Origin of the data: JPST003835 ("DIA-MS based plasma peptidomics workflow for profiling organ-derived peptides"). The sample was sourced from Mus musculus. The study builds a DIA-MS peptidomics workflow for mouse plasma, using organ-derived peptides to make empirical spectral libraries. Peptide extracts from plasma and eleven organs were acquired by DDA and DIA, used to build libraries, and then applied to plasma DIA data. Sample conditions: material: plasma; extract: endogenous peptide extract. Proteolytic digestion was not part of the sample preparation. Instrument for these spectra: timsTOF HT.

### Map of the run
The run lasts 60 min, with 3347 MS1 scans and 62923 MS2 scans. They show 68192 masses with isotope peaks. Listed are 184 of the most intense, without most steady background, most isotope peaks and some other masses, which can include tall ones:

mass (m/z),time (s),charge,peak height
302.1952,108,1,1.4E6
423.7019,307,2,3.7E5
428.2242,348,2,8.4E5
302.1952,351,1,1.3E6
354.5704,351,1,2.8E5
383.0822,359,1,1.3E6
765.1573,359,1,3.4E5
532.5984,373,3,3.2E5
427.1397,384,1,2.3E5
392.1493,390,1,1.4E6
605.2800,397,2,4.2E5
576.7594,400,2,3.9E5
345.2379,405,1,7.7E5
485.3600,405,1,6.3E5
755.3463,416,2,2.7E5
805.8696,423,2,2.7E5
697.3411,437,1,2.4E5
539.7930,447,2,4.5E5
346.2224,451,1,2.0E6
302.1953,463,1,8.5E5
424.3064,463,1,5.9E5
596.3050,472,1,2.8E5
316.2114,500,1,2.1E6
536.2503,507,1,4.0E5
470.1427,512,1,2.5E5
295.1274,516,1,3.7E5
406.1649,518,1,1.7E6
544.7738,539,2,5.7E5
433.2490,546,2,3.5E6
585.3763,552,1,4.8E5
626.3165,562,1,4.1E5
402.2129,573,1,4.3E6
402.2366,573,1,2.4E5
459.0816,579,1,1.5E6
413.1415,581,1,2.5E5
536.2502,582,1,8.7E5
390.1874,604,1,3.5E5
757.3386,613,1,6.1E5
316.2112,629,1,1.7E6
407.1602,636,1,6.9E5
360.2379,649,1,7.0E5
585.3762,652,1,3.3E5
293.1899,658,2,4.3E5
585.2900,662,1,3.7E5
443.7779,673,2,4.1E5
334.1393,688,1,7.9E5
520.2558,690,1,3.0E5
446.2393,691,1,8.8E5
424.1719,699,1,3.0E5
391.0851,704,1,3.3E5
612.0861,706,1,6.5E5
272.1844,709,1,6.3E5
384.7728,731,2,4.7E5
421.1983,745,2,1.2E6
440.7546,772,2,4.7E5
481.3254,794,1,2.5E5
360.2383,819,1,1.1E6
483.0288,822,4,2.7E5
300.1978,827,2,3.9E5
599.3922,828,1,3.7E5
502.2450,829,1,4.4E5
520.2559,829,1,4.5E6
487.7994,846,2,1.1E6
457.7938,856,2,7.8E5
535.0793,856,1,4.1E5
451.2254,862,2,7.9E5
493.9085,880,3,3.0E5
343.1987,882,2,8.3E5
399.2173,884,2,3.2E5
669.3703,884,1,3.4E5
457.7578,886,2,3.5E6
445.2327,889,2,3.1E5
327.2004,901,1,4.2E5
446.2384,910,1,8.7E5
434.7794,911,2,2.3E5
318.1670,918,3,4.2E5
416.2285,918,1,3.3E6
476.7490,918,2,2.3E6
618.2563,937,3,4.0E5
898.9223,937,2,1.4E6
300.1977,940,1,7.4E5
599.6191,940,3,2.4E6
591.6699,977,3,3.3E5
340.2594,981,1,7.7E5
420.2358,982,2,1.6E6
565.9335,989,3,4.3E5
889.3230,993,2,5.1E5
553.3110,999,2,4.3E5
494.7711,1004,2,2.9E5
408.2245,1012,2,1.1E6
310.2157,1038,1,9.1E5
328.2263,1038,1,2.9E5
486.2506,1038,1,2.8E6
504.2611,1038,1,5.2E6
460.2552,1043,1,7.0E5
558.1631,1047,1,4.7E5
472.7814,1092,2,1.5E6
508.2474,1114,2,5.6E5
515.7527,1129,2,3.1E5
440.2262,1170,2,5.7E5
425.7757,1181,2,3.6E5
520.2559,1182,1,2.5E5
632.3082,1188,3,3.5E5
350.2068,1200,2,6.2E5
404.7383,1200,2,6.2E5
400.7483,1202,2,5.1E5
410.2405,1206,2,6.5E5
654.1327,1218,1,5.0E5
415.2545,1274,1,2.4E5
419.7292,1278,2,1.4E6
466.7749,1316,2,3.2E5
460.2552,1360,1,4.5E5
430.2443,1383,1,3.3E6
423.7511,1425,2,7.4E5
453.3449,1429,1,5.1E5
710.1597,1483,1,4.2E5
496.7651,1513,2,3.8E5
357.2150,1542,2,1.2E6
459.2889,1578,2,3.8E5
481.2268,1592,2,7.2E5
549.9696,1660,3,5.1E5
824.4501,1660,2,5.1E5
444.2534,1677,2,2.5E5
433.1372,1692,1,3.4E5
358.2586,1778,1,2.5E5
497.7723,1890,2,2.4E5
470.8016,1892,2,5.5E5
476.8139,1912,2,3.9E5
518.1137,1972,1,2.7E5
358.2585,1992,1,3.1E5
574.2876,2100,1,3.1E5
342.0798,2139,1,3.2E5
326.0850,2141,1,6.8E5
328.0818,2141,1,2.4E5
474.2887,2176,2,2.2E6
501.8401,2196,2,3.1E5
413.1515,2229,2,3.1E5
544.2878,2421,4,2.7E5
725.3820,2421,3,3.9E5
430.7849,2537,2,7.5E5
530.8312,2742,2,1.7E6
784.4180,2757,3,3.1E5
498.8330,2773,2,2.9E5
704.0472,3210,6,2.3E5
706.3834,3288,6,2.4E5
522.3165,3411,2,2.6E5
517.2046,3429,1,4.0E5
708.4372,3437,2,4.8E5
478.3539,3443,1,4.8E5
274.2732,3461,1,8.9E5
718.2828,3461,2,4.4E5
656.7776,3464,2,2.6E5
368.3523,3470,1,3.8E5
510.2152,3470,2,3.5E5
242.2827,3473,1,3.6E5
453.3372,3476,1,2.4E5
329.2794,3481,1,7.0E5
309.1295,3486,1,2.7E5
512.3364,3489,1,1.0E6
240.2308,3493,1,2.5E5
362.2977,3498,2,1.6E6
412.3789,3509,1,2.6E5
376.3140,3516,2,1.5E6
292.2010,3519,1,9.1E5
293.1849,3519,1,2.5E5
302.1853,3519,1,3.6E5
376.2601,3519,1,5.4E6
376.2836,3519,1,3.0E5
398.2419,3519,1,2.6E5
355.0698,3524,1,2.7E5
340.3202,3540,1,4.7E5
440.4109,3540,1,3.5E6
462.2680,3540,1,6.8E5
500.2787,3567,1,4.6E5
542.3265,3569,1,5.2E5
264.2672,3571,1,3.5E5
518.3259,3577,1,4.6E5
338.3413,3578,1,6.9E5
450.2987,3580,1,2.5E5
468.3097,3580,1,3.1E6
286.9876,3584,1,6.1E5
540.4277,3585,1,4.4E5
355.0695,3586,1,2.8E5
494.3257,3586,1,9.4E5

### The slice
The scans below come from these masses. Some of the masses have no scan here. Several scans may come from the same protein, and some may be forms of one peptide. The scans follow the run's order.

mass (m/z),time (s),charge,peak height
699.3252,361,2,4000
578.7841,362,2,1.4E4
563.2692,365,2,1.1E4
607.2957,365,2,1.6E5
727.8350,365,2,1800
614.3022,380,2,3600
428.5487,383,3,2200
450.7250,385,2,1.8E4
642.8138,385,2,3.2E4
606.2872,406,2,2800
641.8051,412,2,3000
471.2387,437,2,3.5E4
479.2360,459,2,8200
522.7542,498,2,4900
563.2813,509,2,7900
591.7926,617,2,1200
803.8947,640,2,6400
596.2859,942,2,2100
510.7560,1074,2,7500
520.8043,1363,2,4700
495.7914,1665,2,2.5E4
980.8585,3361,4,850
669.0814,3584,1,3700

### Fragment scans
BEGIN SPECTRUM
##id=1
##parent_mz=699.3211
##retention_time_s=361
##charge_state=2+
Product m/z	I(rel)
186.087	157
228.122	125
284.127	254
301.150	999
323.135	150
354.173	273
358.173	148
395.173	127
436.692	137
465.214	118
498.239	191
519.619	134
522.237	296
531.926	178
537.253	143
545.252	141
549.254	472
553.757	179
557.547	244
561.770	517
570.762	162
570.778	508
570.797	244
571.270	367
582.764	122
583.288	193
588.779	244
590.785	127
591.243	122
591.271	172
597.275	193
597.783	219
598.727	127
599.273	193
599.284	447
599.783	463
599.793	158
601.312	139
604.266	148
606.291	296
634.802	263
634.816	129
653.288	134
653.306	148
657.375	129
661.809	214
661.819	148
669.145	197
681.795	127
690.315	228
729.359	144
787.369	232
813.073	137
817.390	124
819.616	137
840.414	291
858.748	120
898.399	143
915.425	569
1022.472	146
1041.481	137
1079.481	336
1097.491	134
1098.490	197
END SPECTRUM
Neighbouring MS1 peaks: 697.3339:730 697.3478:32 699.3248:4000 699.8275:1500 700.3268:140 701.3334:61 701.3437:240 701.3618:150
Leading candidate: EAGPQGARGSEGPQG
Posterior probability: 99%
Next best: none close
Protein: Collagen alpha-1(I) chain (Col1a1, P11087)
Assigned peaks:
  186.09 y(2)-H2O
  284.13 y(3)-NH3
  301.15 y(3)
  358.17 y(4)
  465.21 b(5)-H2O
  522.24 y(11)²⁺
  549.25 b(12)²⁺
  561.77 y(12)-H2O²⁺
  570.78 y(12)²⁺
  588.78 b(13)-H2O²⁺
  597.78 b(13)²⁺
  599.28 y(13)²⁺
  599.78 y(13)²⁺ 13C
  634.80 y(14)²⁺
  653.29 b(14)-NH3²⁺
  661.81 b(14)²⁺
  690.32 precursor-H2O²⁺
  787.37 y(8)
  898.40 y(10)-NH3
  915.43 y(10)
  1022.47 b(11)-H2O
  1079.48 b(12)-H2O
  1097.49 b(12)

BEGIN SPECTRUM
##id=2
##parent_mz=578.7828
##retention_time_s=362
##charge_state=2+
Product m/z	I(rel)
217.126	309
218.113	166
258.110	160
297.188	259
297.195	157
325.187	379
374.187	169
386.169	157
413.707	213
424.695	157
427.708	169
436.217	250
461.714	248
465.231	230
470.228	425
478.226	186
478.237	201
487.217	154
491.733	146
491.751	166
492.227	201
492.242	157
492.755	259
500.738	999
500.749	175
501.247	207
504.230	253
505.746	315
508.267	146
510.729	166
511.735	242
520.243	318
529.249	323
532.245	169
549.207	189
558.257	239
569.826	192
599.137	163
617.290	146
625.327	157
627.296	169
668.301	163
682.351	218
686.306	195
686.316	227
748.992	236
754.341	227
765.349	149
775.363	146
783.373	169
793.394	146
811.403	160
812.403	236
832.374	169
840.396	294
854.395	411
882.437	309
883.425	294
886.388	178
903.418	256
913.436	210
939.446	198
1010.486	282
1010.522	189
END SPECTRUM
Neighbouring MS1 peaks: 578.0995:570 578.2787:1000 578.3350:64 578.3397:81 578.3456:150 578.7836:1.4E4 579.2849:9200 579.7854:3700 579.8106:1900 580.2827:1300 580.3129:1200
Leading candidate: VGPAGKDGEAGAQ
Posterior probability: 99%
Next best: none close
Protein: Collagen alpha-1(I) chain (Col1a1, P11087)
Assigned peaks:
  218.11 y(2)
  258.11 y(3)-NH3
  325.19 b(4)
  461.71 b(11)-NH3²⁺
  470.23 b(11)²⁺
  491.73 y(11)-H2O²⁺
  492.23 y(11)-NH3²⁺
  500.74 y(11)²⁺
  505.75 b(12)²⁺
  520.24 y(12)-H2O²⁺
  529.25 y(12)²⁺
  532.25 y(6)
  625.33 b(7)
  682.35 b(8)
  775.36 y(8)
  793.39 b(9)-H2O
  811.40 b(9)
  832.37 y(9)
  882.44 b(10)
  886.39 y(10)-NH3
  903.42 y(10)
  939.45 b(11)
  1010.49 b(12)

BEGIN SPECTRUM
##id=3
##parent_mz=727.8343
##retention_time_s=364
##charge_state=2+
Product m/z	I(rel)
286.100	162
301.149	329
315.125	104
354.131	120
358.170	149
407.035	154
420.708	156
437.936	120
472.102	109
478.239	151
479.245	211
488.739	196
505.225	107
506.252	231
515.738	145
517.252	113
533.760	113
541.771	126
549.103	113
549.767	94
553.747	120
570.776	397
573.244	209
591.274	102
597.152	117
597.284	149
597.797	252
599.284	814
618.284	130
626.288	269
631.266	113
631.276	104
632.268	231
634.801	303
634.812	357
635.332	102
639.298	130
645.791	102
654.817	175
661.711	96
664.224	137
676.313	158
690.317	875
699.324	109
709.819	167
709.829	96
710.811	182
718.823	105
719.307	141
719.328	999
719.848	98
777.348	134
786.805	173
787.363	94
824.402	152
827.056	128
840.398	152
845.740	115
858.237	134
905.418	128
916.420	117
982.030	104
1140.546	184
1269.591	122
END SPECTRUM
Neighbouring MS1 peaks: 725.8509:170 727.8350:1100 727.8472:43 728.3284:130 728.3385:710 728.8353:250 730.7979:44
Relative to scan 1, the neutral mass is about 57.03 Da heavier. Recurring here: that scan's y(3), y(4), y(8), y(12)²⁺, y(13)²⁺ and y(14)²⁺. Moved by the same mass, divided by the ion's charge: scan 1's b(13)²⁺ to 626.29 (b(14)²⁺ here), b(14)²⁺ to 690.32 (b(15)²⁺ here).
Leading candidate: GEAGPQGARGSEGPQG
Posterior probability: 99%
Next best: none close
Protein: Collagen alpha-1(I) chain (Col1a1, P11087)
Assigned peaks:
  301.15 y(3)
  315.13 b(4)
  358.17 y(4)
  420.71 y(9)-H2O²⁺
  570.78 y(12)²⁺
  599.28 y(13)²⁺
  626.29 b(14)²⁺
  631.27 y(7)
  634.80 y(14)²⁺
  690.32 b(15)²⁺
  699.32 y(15)²⁺
  718.82 precursor-H2O²⁺
  719.33 precursor-NH3²⁺
  787.36 y(8)
  824.40 b(9)
  840.40 y(9)-H2O
  1140.55 y(12)

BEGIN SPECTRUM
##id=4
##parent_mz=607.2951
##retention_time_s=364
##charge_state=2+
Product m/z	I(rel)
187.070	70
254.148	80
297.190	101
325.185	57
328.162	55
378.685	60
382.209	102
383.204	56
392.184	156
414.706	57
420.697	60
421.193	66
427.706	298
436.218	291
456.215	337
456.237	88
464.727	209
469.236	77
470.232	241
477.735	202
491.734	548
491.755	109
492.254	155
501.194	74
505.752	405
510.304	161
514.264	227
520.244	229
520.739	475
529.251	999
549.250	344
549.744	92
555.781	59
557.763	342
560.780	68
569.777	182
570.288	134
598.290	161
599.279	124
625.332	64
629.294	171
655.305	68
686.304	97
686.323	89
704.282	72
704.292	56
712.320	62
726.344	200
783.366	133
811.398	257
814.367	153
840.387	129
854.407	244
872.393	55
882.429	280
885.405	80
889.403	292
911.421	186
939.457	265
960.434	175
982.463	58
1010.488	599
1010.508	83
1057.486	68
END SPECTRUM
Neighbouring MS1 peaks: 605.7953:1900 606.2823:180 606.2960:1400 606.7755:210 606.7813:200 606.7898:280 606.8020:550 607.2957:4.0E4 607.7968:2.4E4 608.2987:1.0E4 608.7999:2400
Relative to scan 2, the neutral mass is about 57.02 Da heavier. Shared peaks include that scan's b(4), b(7), b(9), b(10), b(11), b(11)²⁺, b(12) and b(12)²⁺. Shifted by that mass, divided by the ion's charge: that scan's y(9) to 889.40 (y(10) here), y(10) to 960.43 (y(11) here), y(11)²⁺ to 529.25 (y(12)²⁺ here), y(12)²⁺ to 557.76 (y(13)²⁺ here).
Leading candidate: VGPAGKDGEAGAQG
Posterior probability: 99%
Next best: none close
Protein: Collagen alpha-1(I) chain (Col1a1, P11087)
Assigned peaks:
  187.07 y(2)-NH3
  254.15 b(3)
  325.19 b(4)
  328.16 int(AGAQ)
  382.21 b(5)
  470.23 b(11)²⁺
  505.75 b(12)²⁺
  510.30 b(6)
  520.24 y(12)-H2O²⁺
  520.74 y(12)-NH3²⁺
  529.25 y(12)²⁺
  549.25 y(13)-NH3²⁺
  557.76 y(13)²⁺
  560.78 b(13)-H2O²⁺
  569.78 b(13)²⁺
  598.29 precursor-H2O²⁺
  625.33 b(7)
  704.28 y(8)
  811.40 b(9)
  814.37 y(9)-H2O
  882.43 b(10)
  889.40 y(10)
  939.46 b(11)
  960.43 y(11)
  1010.49 b(12)
  1057.49 y(12)

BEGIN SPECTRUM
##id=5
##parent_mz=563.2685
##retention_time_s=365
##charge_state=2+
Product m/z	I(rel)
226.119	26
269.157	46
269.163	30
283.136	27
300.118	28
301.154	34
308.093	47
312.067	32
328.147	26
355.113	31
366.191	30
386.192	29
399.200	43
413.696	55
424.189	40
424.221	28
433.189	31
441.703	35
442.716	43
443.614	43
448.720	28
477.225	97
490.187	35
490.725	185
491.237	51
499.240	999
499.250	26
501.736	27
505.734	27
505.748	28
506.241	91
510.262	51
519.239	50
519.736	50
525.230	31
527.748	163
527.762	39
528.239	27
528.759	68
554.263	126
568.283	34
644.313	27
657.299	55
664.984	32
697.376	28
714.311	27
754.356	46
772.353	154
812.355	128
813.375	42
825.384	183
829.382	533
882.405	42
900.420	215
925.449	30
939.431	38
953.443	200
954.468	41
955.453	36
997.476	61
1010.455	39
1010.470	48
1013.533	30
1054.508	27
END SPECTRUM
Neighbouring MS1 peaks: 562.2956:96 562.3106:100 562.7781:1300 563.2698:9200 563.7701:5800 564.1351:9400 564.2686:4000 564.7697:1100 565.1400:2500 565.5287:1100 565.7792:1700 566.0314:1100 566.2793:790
Leading candidate: AGPAGERGEQGP
Posterior probability: 99%
Next best: none close
Protein: Collagen alpha-1(I) chain (Col1a1, P11087)
Assigned peaks:
  226.12 b(3)
  301.15 y(3)
  441.70 y(9)-H2O²⁺
  477.23 b(10)²⁺
  490.73 y(10)-NH3²⁺
  499.24 y(10)²⁺
  505.73 b(11)²⁺
  519.24 y(11)-NH3²⁺
  519.74 y(11)-NH3²⁺ 13C
  527.75 y(11)²⁺
  554.26 precursor-H2O²⁺
  568.28 int(PAGERG)
  754.36 y(7)-H2O
  772.35 y(7)
  812.36 y(8)-NH3
  825.38 b(9)
  829.38 y(8)
  882.41 y(9)-H2O
  900.42 y(9)
  925.45 a(10)
  953.44 b(10)
  997.48 y(10)
  1010.47 b(11)
  1054.51 y(11)

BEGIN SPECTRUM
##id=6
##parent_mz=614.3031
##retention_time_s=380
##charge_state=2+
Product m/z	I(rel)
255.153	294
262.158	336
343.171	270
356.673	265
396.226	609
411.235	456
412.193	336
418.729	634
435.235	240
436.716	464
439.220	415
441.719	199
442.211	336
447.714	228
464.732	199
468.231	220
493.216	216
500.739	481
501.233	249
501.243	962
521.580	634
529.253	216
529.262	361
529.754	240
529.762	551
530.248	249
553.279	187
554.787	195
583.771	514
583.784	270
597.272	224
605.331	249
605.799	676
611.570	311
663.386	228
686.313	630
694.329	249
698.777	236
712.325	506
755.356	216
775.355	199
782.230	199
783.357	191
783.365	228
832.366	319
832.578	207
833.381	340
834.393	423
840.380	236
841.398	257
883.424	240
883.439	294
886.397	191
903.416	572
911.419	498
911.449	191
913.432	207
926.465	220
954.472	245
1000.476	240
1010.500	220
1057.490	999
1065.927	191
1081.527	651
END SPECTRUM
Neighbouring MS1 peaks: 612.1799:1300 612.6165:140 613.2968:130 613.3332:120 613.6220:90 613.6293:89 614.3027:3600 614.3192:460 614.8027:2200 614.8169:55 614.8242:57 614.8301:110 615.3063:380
Compared with scan 2, the neutral mass is about 71.04 Da heavier. Shared peaks include that scan's y(8), y(9), y(10), y(11)²⁺ and y(12)²⁺. Moved by the same mass: scan 2's b(4) to 396.23 (b(5) here), b(11) to 1010.50 (b(12) here), b(12) to 1081.53 (b(13) here).
Leading candidate: AVGPAGKDGEAGAQ
Posterior probability: 99%
Next best: none close
Protein: Collagen alpha-1(I) chain (Col1a1, P11087)
Assigned peaks:
  396.23 b(5)
  435.24 b(6)-H2O
  441.72 b(10)²⁺
  468.23 b(11)-H2O²⁺
  500.74 y(11)²⁺
  529.25 y(12)²⁺
  529.75 y(12)²⁺ 13C
  605.80 precursor-NH3²⁺
  775.36 y(8)
  832.37 y(9)
  886.40 y(10)-NH3
  903.42 y(10)
  1000.48 y(11)
  1010.50 b(12)
  1057.49 y(12)
  1081.53 b(13)

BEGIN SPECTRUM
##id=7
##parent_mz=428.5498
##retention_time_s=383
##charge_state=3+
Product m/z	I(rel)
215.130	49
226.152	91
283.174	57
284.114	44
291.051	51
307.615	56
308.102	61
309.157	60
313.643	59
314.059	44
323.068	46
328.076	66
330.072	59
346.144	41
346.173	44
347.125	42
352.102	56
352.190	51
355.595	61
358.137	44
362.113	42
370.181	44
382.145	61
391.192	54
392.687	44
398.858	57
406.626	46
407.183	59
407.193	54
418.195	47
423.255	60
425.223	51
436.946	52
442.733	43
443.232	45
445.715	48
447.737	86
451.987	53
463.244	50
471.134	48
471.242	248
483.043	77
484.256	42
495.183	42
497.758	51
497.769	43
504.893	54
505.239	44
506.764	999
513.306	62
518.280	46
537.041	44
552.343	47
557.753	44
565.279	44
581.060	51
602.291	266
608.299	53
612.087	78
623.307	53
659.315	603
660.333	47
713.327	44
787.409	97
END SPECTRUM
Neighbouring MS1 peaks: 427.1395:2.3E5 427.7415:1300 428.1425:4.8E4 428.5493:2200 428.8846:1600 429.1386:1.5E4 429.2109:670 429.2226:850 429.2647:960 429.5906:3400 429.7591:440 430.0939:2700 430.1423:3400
Leading candidate: DGVAGPKGPSGERG
Posterior probability: 99%
Next best: none close
Protein: Collagen alpha-1(I) chain (Col1a1, P11087)
Assigned peaks:
  442.73 y(9)²⁺
  443.23 y(9)²⁺ 13C
  471.24 y(10)²⁺
  497.76 y(11)-H2O²⁺
  505.24 y(5)
  506.76 y(11)²⁺
  602.29 y(6)
  659.32 y(7)
  787.41 y(8)

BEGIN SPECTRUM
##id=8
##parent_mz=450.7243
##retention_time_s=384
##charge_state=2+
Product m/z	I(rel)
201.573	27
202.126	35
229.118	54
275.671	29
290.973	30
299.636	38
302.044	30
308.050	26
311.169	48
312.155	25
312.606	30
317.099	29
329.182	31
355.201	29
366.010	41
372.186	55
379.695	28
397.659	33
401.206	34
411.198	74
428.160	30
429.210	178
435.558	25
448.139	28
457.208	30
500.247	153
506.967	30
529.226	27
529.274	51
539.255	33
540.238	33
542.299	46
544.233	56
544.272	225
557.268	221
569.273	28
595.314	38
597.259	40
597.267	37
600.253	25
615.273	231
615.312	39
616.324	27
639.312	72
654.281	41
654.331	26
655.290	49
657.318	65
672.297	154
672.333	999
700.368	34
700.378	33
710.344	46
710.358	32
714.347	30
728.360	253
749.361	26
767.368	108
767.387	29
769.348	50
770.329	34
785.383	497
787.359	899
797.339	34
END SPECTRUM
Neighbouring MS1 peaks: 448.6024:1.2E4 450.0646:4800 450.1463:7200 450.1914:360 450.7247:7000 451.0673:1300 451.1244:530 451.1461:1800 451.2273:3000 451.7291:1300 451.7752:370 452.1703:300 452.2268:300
Leading candidate: LDGAKGDAGP
Posterior probability: 99%
Next best: none close
Protein: Collagen alpha-1(I) chain (Col1a1, P11087)
Assigned peaks:
  229.12 b(2)
  372.19 int(DGAK)
  542.30 b(6)
  544.27 y(6)
  615.31 y(7)
  639.31 b(7)-H2O
  654.33 y(8)-H2O
  657.32 b(7)
  672.33 y(8)
  700.37 a(8)
  710.34 b(8)-H2O
  728.36 b(8)
  767.37 b(9)-H2O
  769.35 y(9)-H2O
  770.33 y(9)-NH3
  785.38 b(9)
  787.36 y(9)

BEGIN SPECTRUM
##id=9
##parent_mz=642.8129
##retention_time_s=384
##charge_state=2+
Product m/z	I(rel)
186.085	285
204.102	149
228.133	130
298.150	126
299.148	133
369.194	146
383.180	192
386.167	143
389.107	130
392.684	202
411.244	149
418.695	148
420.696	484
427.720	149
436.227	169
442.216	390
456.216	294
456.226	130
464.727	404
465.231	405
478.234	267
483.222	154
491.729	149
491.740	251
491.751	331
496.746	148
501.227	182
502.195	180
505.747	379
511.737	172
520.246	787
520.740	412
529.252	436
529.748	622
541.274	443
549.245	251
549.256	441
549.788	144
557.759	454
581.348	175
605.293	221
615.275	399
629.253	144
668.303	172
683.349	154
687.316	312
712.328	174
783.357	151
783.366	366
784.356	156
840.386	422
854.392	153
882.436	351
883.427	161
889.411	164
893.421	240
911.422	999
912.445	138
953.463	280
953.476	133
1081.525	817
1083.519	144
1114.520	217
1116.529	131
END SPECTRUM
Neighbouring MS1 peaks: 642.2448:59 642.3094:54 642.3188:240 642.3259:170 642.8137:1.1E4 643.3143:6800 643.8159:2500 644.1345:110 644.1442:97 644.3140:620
Against scan 6, the neutral mass is about 57.02 Da heavier. Shared peaks include scan 6's b(13). Moved by the same mass, divided by the ion's charge: that scan's y(11)²⁺ to 529.25 (y(12)²⁺ here), y(12) to 1114.52 (y(13) here), y(12)²⁺ to 557.76 (y(13)²⁺ here).
Leading candidate: AVGPAGKDGEAGAQG
Posterior probability: 99%
Next best: none close
Protein: Collagen alpha-1(I) chain (Col1a1, P11087)
Assigned peaks:
  204.10 y(2)
  228.13 b(3)
  386.17 y(5)-NH3
  496.75 b(12)-H2O²⁺
  505.75 b(12)²⁺
  520.25 y(12)-H2O²⁺
  520.74 y(12)-NH3²⁺
  529.25 y(12)²⁺
  541.27 b(13)²⁺
  549.25 y(13)-NH3²⁺
  557.76 y(13)²⁺
  581.35 b(7)
  605.29 b(14)²⁺
  882.44 b(10)
  889.41 y(10)
  953.46 b(11)
  1081.53 b(13)
  1114.52 y(13)

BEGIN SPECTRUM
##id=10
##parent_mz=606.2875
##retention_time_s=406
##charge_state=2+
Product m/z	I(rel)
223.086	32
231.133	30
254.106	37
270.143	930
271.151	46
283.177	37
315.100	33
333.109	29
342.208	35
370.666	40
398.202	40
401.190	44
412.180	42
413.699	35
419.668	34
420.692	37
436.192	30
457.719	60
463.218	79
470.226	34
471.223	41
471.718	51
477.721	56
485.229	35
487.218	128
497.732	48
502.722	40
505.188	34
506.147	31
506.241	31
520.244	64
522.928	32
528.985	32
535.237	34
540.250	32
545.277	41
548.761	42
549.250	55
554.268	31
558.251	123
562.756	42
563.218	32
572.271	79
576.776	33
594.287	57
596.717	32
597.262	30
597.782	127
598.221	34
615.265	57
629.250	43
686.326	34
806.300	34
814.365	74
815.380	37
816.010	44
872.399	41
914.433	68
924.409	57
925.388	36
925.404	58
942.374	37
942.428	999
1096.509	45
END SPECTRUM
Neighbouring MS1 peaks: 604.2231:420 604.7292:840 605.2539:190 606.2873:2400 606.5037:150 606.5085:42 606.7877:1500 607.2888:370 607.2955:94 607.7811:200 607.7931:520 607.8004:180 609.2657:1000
Leading candidate: GKDGEAGAQGAPGP
Posterior probability: 99%
Next best: none close
Protein: Collagen alpha-1(I) chain (Col1a1, P11087)
Assigned peaks:
  270.14 y(3)
  398.20 y(5)
  436.19 b(10)²⁺
  471.72 b(11)²⁺
  487.22 b(5)
  520.24 b(12)²⁺
  540.25 b(6)-H2O
  548.76 b(13)²⁺
  558.25 b(6)
  597.26 b(7)-H2O
  597.78 precursor-NH3²⁺
  615.27 b(7)
  814.37 b(9)
  914.43 a(11)
  924.41 b(11)-H2O
  925.40 b(11)-NH3
  942.43 b(11)
  1096.51 b(13)

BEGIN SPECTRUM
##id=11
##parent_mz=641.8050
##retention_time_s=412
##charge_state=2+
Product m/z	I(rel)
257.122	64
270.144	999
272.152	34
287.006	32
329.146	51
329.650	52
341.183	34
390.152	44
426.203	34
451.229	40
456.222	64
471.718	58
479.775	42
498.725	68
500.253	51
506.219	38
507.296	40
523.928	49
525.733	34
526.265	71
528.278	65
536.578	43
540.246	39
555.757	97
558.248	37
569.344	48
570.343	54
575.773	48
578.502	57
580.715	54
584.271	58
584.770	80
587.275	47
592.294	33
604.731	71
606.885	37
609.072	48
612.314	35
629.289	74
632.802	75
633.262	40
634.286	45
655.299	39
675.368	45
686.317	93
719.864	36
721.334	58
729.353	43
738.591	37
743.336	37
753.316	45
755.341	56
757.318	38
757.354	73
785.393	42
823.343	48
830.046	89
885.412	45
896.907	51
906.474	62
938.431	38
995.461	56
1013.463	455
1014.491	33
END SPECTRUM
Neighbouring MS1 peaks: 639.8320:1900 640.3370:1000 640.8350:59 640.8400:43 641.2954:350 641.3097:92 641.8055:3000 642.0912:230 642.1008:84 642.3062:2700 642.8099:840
Compared with scan 10, the neutral mass is about 71.03 Da heavier. Recurring here: scan 10's y(3). Shifted by that mass, divided by the ion's charge: scan 10's b(5) to 558.25 (b(6) here), b(6) to 629.29 (b(7) here), b(9) to 885.41 (b(10) here), b(10)²⁺ to 471.72 (b(11)²⁺ here), b(11) to 1013.46 (b(12) here).
Leading candidate: AGKDGEAGAQGAPGP
Posterior probability: 99%
Next best: none close
Protein: Collagen alpha-1(I) chain (Col1a1, P11087)
Assigned peaks:
  257.12 int(GAQ)
  270.14 y(3)
  329.15 int(EAGA)
  341.18 y(4)
  471.72 b(11)²⁺
  498.73 b(12)-NH3²⁺
  526.27 y(6)
  540.25 b(6)-H2O
  555.76 b(13)²⁺
  558.25 b(6)
  584.27 b(14)²⁺
  584.77 b(14)²⁺ 13C
  629.29 b(7)
  632.80 precursor-H2O²⁺
  686.32 b(8)
  729.35 a(9)
  757.35 b(9)
  885.41 b(10)
  995.46 b(12)-H2O
  1013.46 b(12)

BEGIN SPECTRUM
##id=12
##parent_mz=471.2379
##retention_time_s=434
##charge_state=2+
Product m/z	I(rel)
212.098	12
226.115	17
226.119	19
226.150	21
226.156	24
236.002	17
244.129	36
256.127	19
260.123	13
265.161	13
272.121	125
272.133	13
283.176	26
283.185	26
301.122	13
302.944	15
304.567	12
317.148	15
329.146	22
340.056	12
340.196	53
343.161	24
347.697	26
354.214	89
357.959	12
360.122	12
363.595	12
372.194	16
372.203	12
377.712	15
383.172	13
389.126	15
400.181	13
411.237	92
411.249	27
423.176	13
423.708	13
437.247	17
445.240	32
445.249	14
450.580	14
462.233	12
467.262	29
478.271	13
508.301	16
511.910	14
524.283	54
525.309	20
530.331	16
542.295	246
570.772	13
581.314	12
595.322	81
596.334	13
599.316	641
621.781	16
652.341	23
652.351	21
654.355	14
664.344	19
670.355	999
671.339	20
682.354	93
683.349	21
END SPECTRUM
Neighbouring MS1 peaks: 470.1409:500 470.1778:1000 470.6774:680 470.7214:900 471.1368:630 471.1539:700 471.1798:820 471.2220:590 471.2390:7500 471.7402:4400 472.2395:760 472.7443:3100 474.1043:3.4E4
Compared with scan 7, the neutral mass is about 342.17 Da lighter. Shifted by that mass: scan 7's y(6) to 260.12 (y(3) here), y(7) to 317.15 (y(4) here), y(8) to 445.24 (y(5) here).
Leading candidate: DGVAGPKGPSG
Posterior probability: 99%
Next best: none close
Protein: Collagen alpha-1(I) chain (Col1a1, P11087)
Assigned peaks:
  226.12 int(AGP)
  226.16 int(PK)
  244.13 a(3)
  260.12 y(3)
  272.12 b(3)
  283.18 int(GPK)
  317.15 y(4)
  340.20 int(GPKG)
  343.16 b(4)
  354.21 int(AGPK)
  400.18 b(5)
  445.24 y(5)
  462.23 precursor-H2O²⁺
  467.26 int(PKGPS)
  524.28 y(6)-H2O
  542.30 y(6)
  581.31 y(7)-H2O
  599.32 y(7)
  652.34 y(8)-H2O
  654.36 a(8)
  664.34 b(8)-H2O
  670.36 y(8)
  682.35 b(8)

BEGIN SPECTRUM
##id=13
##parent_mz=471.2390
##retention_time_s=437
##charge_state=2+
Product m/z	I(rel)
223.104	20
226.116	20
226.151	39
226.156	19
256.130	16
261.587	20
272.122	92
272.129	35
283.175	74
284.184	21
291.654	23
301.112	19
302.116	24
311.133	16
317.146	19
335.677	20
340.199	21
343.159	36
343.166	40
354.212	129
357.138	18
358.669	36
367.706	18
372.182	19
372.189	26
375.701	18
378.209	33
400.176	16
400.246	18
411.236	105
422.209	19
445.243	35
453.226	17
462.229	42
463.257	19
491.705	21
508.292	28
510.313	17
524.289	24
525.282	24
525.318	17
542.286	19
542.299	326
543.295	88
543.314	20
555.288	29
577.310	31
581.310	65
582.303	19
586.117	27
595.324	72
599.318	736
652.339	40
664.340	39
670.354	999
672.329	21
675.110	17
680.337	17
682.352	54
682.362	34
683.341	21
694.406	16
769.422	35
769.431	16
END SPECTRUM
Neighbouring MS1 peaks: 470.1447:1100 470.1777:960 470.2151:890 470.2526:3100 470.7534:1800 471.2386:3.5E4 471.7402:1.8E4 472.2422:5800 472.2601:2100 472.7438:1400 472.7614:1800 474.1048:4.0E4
Same precursor as scan 12 and at about the same time. Shared peaks include that scan's b(4), b(5), b(8), y(4), y(5), y(6), y(7) and y(8).
Leading candidate: DGVAGPKGPSG
Posterior probability: 99%
Next best: none close
Protein: Collagen alpha-1(I) chain (Col1a1, P11087)
Assigned peaks:
  226.16 int(PK)
  272.12 b(3)
  283.18 int(GPK)
  317.15 y(4)
  335.68 y(8)²⁺
  340.20 int(GPKG)
  343.16 b(4)
  354.21 int(AGPK)
  372.19 a(5)
  400.18 b(5)
  445.24 y(5)
  462.23 precursor-H2O²⁺
  524.29 y(6)-H2O
  542.30 y(6)
  581.31 y(7)-H2O
  599.32 y(7)
  652.34 y(8)-H2O
  664.34 b(8)-H2O
  670.35 y(8)
  682.35 b(8)
  769.42 y(9)

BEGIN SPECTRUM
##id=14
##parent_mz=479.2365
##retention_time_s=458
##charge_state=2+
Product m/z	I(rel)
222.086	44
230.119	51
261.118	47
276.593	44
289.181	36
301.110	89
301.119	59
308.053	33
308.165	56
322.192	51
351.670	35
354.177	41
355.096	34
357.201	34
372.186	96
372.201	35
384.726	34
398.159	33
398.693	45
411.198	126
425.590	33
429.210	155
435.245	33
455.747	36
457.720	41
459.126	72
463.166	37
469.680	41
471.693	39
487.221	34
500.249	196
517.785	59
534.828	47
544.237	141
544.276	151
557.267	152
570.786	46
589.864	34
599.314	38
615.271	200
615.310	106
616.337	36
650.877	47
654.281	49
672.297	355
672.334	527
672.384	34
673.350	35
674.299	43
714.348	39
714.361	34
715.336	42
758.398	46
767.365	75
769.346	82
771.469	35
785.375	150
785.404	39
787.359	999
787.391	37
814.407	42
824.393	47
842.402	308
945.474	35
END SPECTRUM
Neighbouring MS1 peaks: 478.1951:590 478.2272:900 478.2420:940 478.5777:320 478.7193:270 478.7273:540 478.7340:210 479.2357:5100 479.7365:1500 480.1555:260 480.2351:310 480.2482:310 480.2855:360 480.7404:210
Compared with scan 8, the neutral mass is about 57.02 Da heavier. Shared peaks include that scan's y(6), y(7), y(8) and y(9). Moved by the same mass: scan 8's b(6) to 599.31 (b(7) here), b(7) to 714.35 (b(8) here), b(8) to 785.38 (b(9) here), b(9) to 842.40 (b(10) here).
Leading candidate: GLDGAKGDAGP
Posterior probability: 99%
Next best: none close
Protein: Collagen alpha-1(I) chain (Col1a1, P11087)
Assigned peaks:
  372.19 int(DGAK)
  544.28 y(6)
  599.31 b(7)
  615.31 y(7)
  672.33 y(8)
  714.35 b(8)
  767.37 b(9)-H2O
  769.35 y(9)-H2O
  785.38 b(9)
  787.36 y(9)
  814.41 a(10)
  824.39 b(10)-H2O
  842.40 b(10)

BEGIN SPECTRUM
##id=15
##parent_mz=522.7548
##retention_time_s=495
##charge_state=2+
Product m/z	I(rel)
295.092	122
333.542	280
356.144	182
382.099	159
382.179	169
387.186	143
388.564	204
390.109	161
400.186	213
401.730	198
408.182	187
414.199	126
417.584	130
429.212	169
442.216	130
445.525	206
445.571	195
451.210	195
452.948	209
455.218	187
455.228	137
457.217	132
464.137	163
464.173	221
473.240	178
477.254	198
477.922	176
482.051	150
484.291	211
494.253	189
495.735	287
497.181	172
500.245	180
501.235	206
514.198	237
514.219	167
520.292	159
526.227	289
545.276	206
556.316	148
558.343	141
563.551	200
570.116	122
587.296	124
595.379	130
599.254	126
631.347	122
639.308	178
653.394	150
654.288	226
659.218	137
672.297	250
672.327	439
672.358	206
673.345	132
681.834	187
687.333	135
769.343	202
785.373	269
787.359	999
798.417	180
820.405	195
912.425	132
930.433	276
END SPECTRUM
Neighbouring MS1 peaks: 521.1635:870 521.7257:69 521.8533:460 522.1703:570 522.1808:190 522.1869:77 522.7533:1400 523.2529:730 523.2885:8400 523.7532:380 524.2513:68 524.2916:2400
Leading candidate: SGLDGAKGDAGP
Posterior probability: 65%
Next best: something else - 35%
Protein: Collagen alpha-1(I) chain (Col1a1, P11087), if the peptide is right
Assigned peaks:
  442.22 y(10)-NH3²⁺
  501.24 b(6)
  672.33 y(8)
  769.34 y(9)-H2O
  787.36 y(9)

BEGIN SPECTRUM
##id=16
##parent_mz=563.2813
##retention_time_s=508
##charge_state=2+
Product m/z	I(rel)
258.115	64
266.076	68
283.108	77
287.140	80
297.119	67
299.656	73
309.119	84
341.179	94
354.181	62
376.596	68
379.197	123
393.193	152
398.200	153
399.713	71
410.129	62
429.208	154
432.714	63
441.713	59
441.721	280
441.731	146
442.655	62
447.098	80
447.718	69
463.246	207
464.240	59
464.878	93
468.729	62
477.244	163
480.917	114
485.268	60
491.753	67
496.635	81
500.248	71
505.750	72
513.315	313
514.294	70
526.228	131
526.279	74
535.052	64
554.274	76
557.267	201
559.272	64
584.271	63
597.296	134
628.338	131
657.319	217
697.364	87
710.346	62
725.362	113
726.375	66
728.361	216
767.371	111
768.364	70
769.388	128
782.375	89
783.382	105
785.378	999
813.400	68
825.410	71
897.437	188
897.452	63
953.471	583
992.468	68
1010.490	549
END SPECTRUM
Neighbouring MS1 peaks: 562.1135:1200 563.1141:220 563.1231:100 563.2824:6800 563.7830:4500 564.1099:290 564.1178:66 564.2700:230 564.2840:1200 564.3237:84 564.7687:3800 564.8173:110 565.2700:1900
Against scan 8, the neutral mass is about 225.11 Da heavier. The peaks in common include that scan's b(7), b(8) and b(9). Shifted by that mass: that scan's y(6) to 769.39 (y(9) here), y(8) to 897.44 (y(11) here).
Leading candidate: LDGAKGDAGPAGP
Posterior probability: 99%
Next best: none close
Protein: Collagen alpha-1(I) chain (Col1a1, P11087)
Assigned peaks:
  341.18 y(4)
  393.19 b(9)²⁺
  398.20 y(5)
  432.71 b(10)-H2O²⁺
  441.72 b(10)²⁺
  468.73 b(11)-NH3²⁺
  477.24 b(11)²⁺
  485.27 b(5)
  505.75 b(12)²⁺
  554.27 precursor-H2O²⁺
  584.27 y(7)
  657.32 b(7)
  710.35 b(8)-H2O
  728.36 b(8)
  767.37 b(9)-H2O
  768.36 b(9)-NH3
  769.39 y(9)
  785.38 b(9)
  897.44 y(11)
  953.47 b(11)
  992.47 b(12)-H2O
  1010.49 b(12)

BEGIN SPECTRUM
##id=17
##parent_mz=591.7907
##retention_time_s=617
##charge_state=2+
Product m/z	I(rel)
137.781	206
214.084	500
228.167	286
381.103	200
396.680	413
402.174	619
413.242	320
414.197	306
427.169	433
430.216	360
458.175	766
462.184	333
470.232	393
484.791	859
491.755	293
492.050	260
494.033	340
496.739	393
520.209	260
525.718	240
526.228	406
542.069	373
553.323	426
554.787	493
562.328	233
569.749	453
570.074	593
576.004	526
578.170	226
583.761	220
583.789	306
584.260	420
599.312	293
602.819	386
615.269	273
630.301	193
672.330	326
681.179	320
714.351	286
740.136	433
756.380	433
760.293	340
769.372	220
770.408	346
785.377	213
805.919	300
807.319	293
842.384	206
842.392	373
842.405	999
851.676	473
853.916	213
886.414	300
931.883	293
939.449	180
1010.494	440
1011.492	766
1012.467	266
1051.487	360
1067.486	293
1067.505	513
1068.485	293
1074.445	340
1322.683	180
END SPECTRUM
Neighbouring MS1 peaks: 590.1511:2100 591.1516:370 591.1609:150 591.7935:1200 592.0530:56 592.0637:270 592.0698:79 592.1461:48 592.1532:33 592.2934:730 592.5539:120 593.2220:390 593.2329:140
Compared with scan 16, this peptide measures about 57.02 Da heavier. The peaks in common include that scan's y(7) and y(9). Shifted by that mass, divided by the ion's charge: that scan's b(7) to 714.35 (b(8) here), b(8) to 785.38 (b(9) here), b(9) to 842.41 (b(10) here), b(10)²⁺ to 470.23 (b(11)²⁺ here), b(11) to 1010.49 (b(12) here).
Leading candidate: GLDGAKGDAGPAGP
Posterior probability: 99%
Next best: none close
Protein: Collagen alpha-1(I) chain (Col1a1, P11087)
Assigned peaks:
  414.20 b(5)
  470.23 b(11)²⁺
  496.74 b(12)-H2O²⁺
  584.26 y(7)
  599.31 b(7)
  714.35 b(8)
  769.37 y(9)
  785.38 b(9)
  842.41 b(10)
  939.45 b(11)
  1010.49 b(12)
  1012.47 y(12)
  1067.51 b(13)

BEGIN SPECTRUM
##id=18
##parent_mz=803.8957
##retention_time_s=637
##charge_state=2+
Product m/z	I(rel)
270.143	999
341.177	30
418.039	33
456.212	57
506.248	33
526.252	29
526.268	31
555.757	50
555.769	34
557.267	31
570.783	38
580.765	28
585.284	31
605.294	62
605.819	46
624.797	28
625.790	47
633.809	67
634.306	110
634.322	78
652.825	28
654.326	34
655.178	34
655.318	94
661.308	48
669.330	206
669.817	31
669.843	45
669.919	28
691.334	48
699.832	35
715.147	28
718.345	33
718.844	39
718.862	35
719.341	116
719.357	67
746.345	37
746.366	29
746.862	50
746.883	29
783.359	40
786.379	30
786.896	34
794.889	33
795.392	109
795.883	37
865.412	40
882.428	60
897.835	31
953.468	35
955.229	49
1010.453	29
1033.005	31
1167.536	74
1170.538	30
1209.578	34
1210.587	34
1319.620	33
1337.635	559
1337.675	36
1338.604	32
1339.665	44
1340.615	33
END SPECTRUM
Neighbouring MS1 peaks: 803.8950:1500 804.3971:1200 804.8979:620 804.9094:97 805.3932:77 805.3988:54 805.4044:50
Compared with scan 9, the neutral mass is about 322.17 Da heavier. Shared peaks include scan 9's b(10), b(11) and b(14)²⁺. Moved by the same mass, divided by the ion's charge: that scan's y(2) to 526.27 (y(6) here), y(13)²⁺ to 718.84 (y(17)²⁺ here).
Leading candidate: AVGPAGKDGEAGAQGAPGP
Posterior probability: 90%
Next best: none close
Protein: Collagen alpha-1(I) chain (Col1a1, P11087)
Assigned peaks:
  270.14 y(3)
  341.18 y(4)
  526.27 y(6)
  605.29 b(14)²⁺
  624.80 b(15)-H2O²⁺
  633.81 b(15)²⁺
  654.33 y(8)
  669.33 b(16)²⁺
  718.84 y(17)²⁺
  746.37 b(18)²⁺
  746.86 b(18)²⁺ 13C
  794.89 precursor-H2O²⁺
  795.39 precursor-NH3²⁺
  865.41 b(10)-NH3
  882.43 b(10)
  953.47 b(11)
  1209.58 b(14)
  1210.59 b(14) 13C
  1319.62 b(16)-H2O
  1337.64 b(16)

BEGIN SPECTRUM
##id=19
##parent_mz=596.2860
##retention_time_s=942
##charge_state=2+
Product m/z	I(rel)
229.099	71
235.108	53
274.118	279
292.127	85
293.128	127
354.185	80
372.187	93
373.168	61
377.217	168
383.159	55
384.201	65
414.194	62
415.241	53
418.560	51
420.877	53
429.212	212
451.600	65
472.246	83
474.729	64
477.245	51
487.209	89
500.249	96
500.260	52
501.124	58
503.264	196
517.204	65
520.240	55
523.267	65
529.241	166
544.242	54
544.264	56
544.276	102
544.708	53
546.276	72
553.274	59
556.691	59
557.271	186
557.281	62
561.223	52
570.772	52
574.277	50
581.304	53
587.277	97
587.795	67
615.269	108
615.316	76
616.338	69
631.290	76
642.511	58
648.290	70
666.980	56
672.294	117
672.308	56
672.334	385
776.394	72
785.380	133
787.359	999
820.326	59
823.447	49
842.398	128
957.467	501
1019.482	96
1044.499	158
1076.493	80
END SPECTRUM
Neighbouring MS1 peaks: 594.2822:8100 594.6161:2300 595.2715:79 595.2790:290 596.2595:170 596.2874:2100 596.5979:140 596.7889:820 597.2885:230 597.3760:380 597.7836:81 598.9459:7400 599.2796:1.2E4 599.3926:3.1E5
Against scan 14, this peptide measures about 234.10 Da heavier. Recurring here: that scan's y(6), y(7), y(8) and y(9). Moved by the same mass: scan 14's b(9) to 1019.48 (b(11) here), b(10) to 1076.49 (b(12) here).
Leading candidate: FSGLDGAKGDAGP
Posterior probability: 99%
Next best: none close
Protein: Collagen alpha-1(I) chain (Col1a1, P11087)
Assigned peaks:
  235.11 b(2)
  274.12 b(3)-H2O
  292.13 b(3)
  372.19 int(DGAK)
  474.73 b(10)²⁺
  520.24 b(5)
  544.28 y(6)
  587.28 precursor-H2O²⁺
  615.32 y(7)
  672.33 y(8)
  776.39 b(8)
  787.36 y(9)
  957.47 y(11)
  1019.48 b(11)
  1044.50 y(12)
  1076.49 b(12)

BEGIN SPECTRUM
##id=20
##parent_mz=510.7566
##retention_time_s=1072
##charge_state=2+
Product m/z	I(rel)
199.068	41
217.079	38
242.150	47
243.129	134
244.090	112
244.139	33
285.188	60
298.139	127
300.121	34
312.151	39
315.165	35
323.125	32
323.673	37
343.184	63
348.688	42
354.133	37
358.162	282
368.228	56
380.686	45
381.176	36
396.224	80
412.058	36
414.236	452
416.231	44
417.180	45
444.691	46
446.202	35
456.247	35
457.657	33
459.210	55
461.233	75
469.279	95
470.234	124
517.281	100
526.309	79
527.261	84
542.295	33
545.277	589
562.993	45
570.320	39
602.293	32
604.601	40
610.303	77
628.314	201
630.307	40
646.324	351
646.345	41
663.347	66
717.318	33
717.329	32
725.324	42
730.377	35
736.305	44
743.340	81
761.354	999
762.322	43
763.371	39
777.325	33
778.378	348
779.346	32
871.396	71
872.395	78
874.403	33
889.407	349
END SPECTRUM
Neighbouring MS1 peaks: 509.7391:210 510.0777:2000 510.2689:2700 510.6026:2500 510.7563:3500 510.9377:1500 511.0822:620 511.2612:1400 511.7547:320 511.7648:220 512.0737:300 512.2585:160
Leading candidate: KGVEMTDQL
Posterior probability: 95%
Next best: none close
Protein: E3 ubiquitin-protein ligase UBR4 (Ubr4, A2AN08)
Assigned peaks:
  242.15 y(2)-H2O
  243.13 y(2)-NH3
  285.19 b(3)
  358.16 y(3)-NH3
  381.18 b(7)²⁺
  396.22 b(4)-H2O
  414.24 b(4)
  417.18 int(GVEM)
  459.21 y(4)-NH3
  517.28 a(5)
  527.26 b(5)-H2O
  545.28 b(5)
  628.31 b(6)-H2O
  646.32 b(6)
  736.31 y(6)
  743.34 b(7)-H2O
  761.35 b(7)
  871.40 b(8)-H2O
  872.40 b(8)-NH3
  874.40 y(8)-H2O
  889.41 b(8)

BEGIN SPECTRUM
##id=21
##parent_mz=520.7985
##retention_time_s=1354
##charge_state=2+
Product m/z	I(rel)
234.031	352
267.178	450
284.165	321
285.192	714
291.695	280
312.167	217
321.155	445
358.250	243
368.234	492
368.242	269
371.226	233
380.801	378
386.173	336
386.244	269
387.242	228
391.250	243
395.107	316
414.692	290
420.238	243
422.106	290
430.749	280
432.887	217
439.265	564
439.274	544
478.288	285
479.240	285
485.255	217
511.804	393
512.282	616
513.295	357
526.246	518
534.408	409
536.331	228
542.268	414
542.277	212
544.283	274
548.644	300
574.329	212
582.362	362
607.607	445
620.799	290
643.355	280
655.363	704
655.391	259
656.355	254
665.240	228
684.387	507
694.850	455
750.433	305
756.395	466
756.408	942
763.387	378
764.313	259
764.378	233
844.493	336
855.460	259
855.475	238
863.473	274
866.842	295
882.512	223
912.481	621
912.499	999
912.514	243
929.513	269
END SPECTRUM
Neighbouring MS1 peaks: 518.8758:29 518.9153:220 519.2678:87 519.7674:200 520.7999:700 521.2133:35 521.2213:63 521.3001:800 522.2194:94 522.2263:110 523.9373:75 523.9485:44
Leading candidate: KGVTLGFRY
Posterior probability: 99%
Next best: none close
Protein: Large ribosomal subunit protein uL6 (Rpl9, P51410)
Assigned peaks:
  267.18 b(3)-H2O
  285.19 b(3)
  321.16 y(2)-NH3
  358.25 a(4)
  368.23 b(4)-H2O
  386.24 b(4)
  485.26 y(3)
  511.80 precursor-H2O²⁺
  512.28 precursor-NH3²⁺
  542.27 y(4)
  655.36 y(5)
  756.41 y(6)
  855.48 y(7)
  912.50 y(8)

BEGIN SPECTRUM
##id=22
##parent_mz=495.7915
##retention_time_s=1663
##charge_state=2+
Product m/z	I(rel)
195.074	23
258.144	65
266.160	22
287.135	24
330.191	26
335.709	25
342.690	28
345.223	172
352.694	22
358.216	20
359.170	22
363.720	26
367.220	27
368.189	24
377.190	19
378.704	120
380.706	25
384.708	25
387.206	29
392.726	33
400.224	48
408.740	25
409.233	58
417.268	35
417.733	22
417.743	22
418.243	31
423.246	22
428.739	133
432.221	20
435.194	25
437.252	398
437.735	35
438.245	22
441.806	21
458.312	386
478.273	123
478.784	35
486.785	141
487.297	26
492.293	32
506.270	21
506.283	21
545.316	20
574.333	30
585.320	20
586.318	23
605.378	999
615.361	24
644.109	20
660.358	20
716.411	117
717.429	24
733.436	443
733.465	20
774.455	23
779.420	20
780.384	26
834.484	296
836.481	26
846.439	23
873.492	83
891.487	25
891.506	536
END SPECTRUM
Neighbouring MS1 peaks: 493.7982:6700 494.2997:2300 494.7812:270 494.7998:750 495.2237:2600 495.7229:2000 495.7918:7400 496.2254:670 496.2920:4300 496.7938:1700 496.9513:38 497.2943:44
Leading candidate: VGTQFIRGI
Posterior probability: 99%
Next best: none close
Protein: Broad substrate specificity ATP-binding cassette transporter ABCG2 (Abcg2, Q7TMS5)
Assigned peaks:
  258.14 b(3)
  287.14 int(GTQ)
  345.22 y(3)
  367.22 y(6)²⁺
  368.19 b(4)-H2O
  392.73 b(7)-H2O²⁺
  408.74 y(7)-H2O²⁺
  409.23 y(7)-NH3²⁺
  417.74 y(7)²⁺
  437.25 y(8)-H2O²⁺
  437.74 y(8)-NH3²⁺
  458.31 y(4)
  486.79 precursor-H2O²⁺
  545.32 int(QFIR)
  605.38 y(5)
  716.41 y(6)-NH3
  733.44 y(6)
  834.48 y(7)
  873.49 y(8)-H2O
  891.51 y(8)

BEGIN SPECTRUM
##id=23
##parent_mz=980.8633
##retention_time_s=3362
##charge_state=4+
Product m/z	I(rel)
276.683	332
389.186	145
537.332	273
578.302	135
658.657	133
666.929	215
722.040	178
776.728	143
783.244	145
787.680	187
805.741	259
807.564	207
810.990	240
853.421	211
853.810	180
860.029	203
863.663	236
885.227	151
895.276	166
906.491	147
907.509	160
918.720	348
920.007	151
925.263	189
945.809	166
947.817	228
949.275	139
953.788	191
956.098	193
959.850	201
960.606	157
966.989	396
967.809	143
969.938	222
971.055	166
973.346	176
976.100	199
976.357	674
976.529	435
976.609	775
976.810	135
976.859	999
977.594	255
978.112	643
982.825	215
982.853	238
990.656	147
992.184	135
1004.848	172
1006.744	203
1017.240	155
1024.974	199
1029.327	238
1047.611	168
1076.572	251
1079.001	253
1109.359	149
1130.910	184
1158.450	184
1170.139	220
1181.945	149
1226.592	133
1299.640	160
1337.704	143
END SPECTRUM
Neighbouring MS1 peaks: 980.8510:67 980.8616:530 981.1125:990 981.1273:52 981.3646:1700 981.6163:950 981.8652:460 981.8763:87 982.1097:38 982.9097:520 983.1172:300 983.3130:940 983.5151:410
Leading candidate: no peptide assigned

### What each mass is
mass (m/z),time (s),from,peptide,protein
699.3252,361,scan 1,EAGPQGARGSEGPQG,Col1a1
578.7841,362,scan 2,VGPAGKDGEAGAQ,Col1a1
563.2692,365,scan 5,AGPAGERGEQGP,Col1a1
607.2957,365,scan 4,VGPAGKDGEAGAQG,Col1a1
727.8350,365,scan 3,GEAGPQGARGSEGPQG,Col1a1
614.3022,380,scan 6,AVGPAGKDGEAGAQ,Col1a1
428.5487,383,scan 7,DGVAGPKGPSGERG,Col1a1
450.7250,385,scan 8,LDGAKGDAGP,Col1a1
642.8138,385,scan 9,AVGPAGKDGEAGAQG,Col1a1
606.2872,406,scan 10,GKDGEAGAQGAPGP,Col1a1
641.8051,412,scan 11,AGKDGEAGAQGAPGP,Col1a1
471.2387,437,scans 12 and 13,DGVAGPKGPSG,Col1a1
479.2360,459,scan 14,GLDGAKGDAGP,Col1a1
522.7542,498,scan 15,SGLDGAKGDAGP (uncertain),"Col1a1, if the peptide is right"
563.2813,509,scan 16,LDGAKGDAGPAGP,Col1a1
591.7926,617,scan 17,GLDGAKGDAGPAGP,Col1a1
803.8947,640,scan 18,AVGPAGKDGEAGAQGAPGP,Col1a1
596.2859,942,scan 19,FSGLDGAKGDAGP,Col1a1
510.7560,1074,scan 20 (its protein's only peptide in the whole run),KGVEMTDQL,Ubr4 (rests on one peptide)
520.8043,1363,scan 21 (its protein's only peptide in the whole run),KGVTLGFRY,Rpl9 (rests on one peptide)
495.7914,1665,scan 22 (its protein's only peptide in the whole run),VGTQFIRGI,Abcg2 (rests on one peptide)
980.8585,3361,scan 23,no label,-
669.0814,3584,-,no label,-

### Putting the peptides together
- Scans 1, 2, 3, 4, 5, 6, 7, 8, 9, 10, 11, 12, 13, 14, 16, 17, 18 and 19: 17 peptides of Collagen alpha-1(I) chain (Col1a1, P11087). These scans cover residues 259-274, 342-357, 488-501 and 595-625 of its 1453 residues. Scan 15 may belong here too.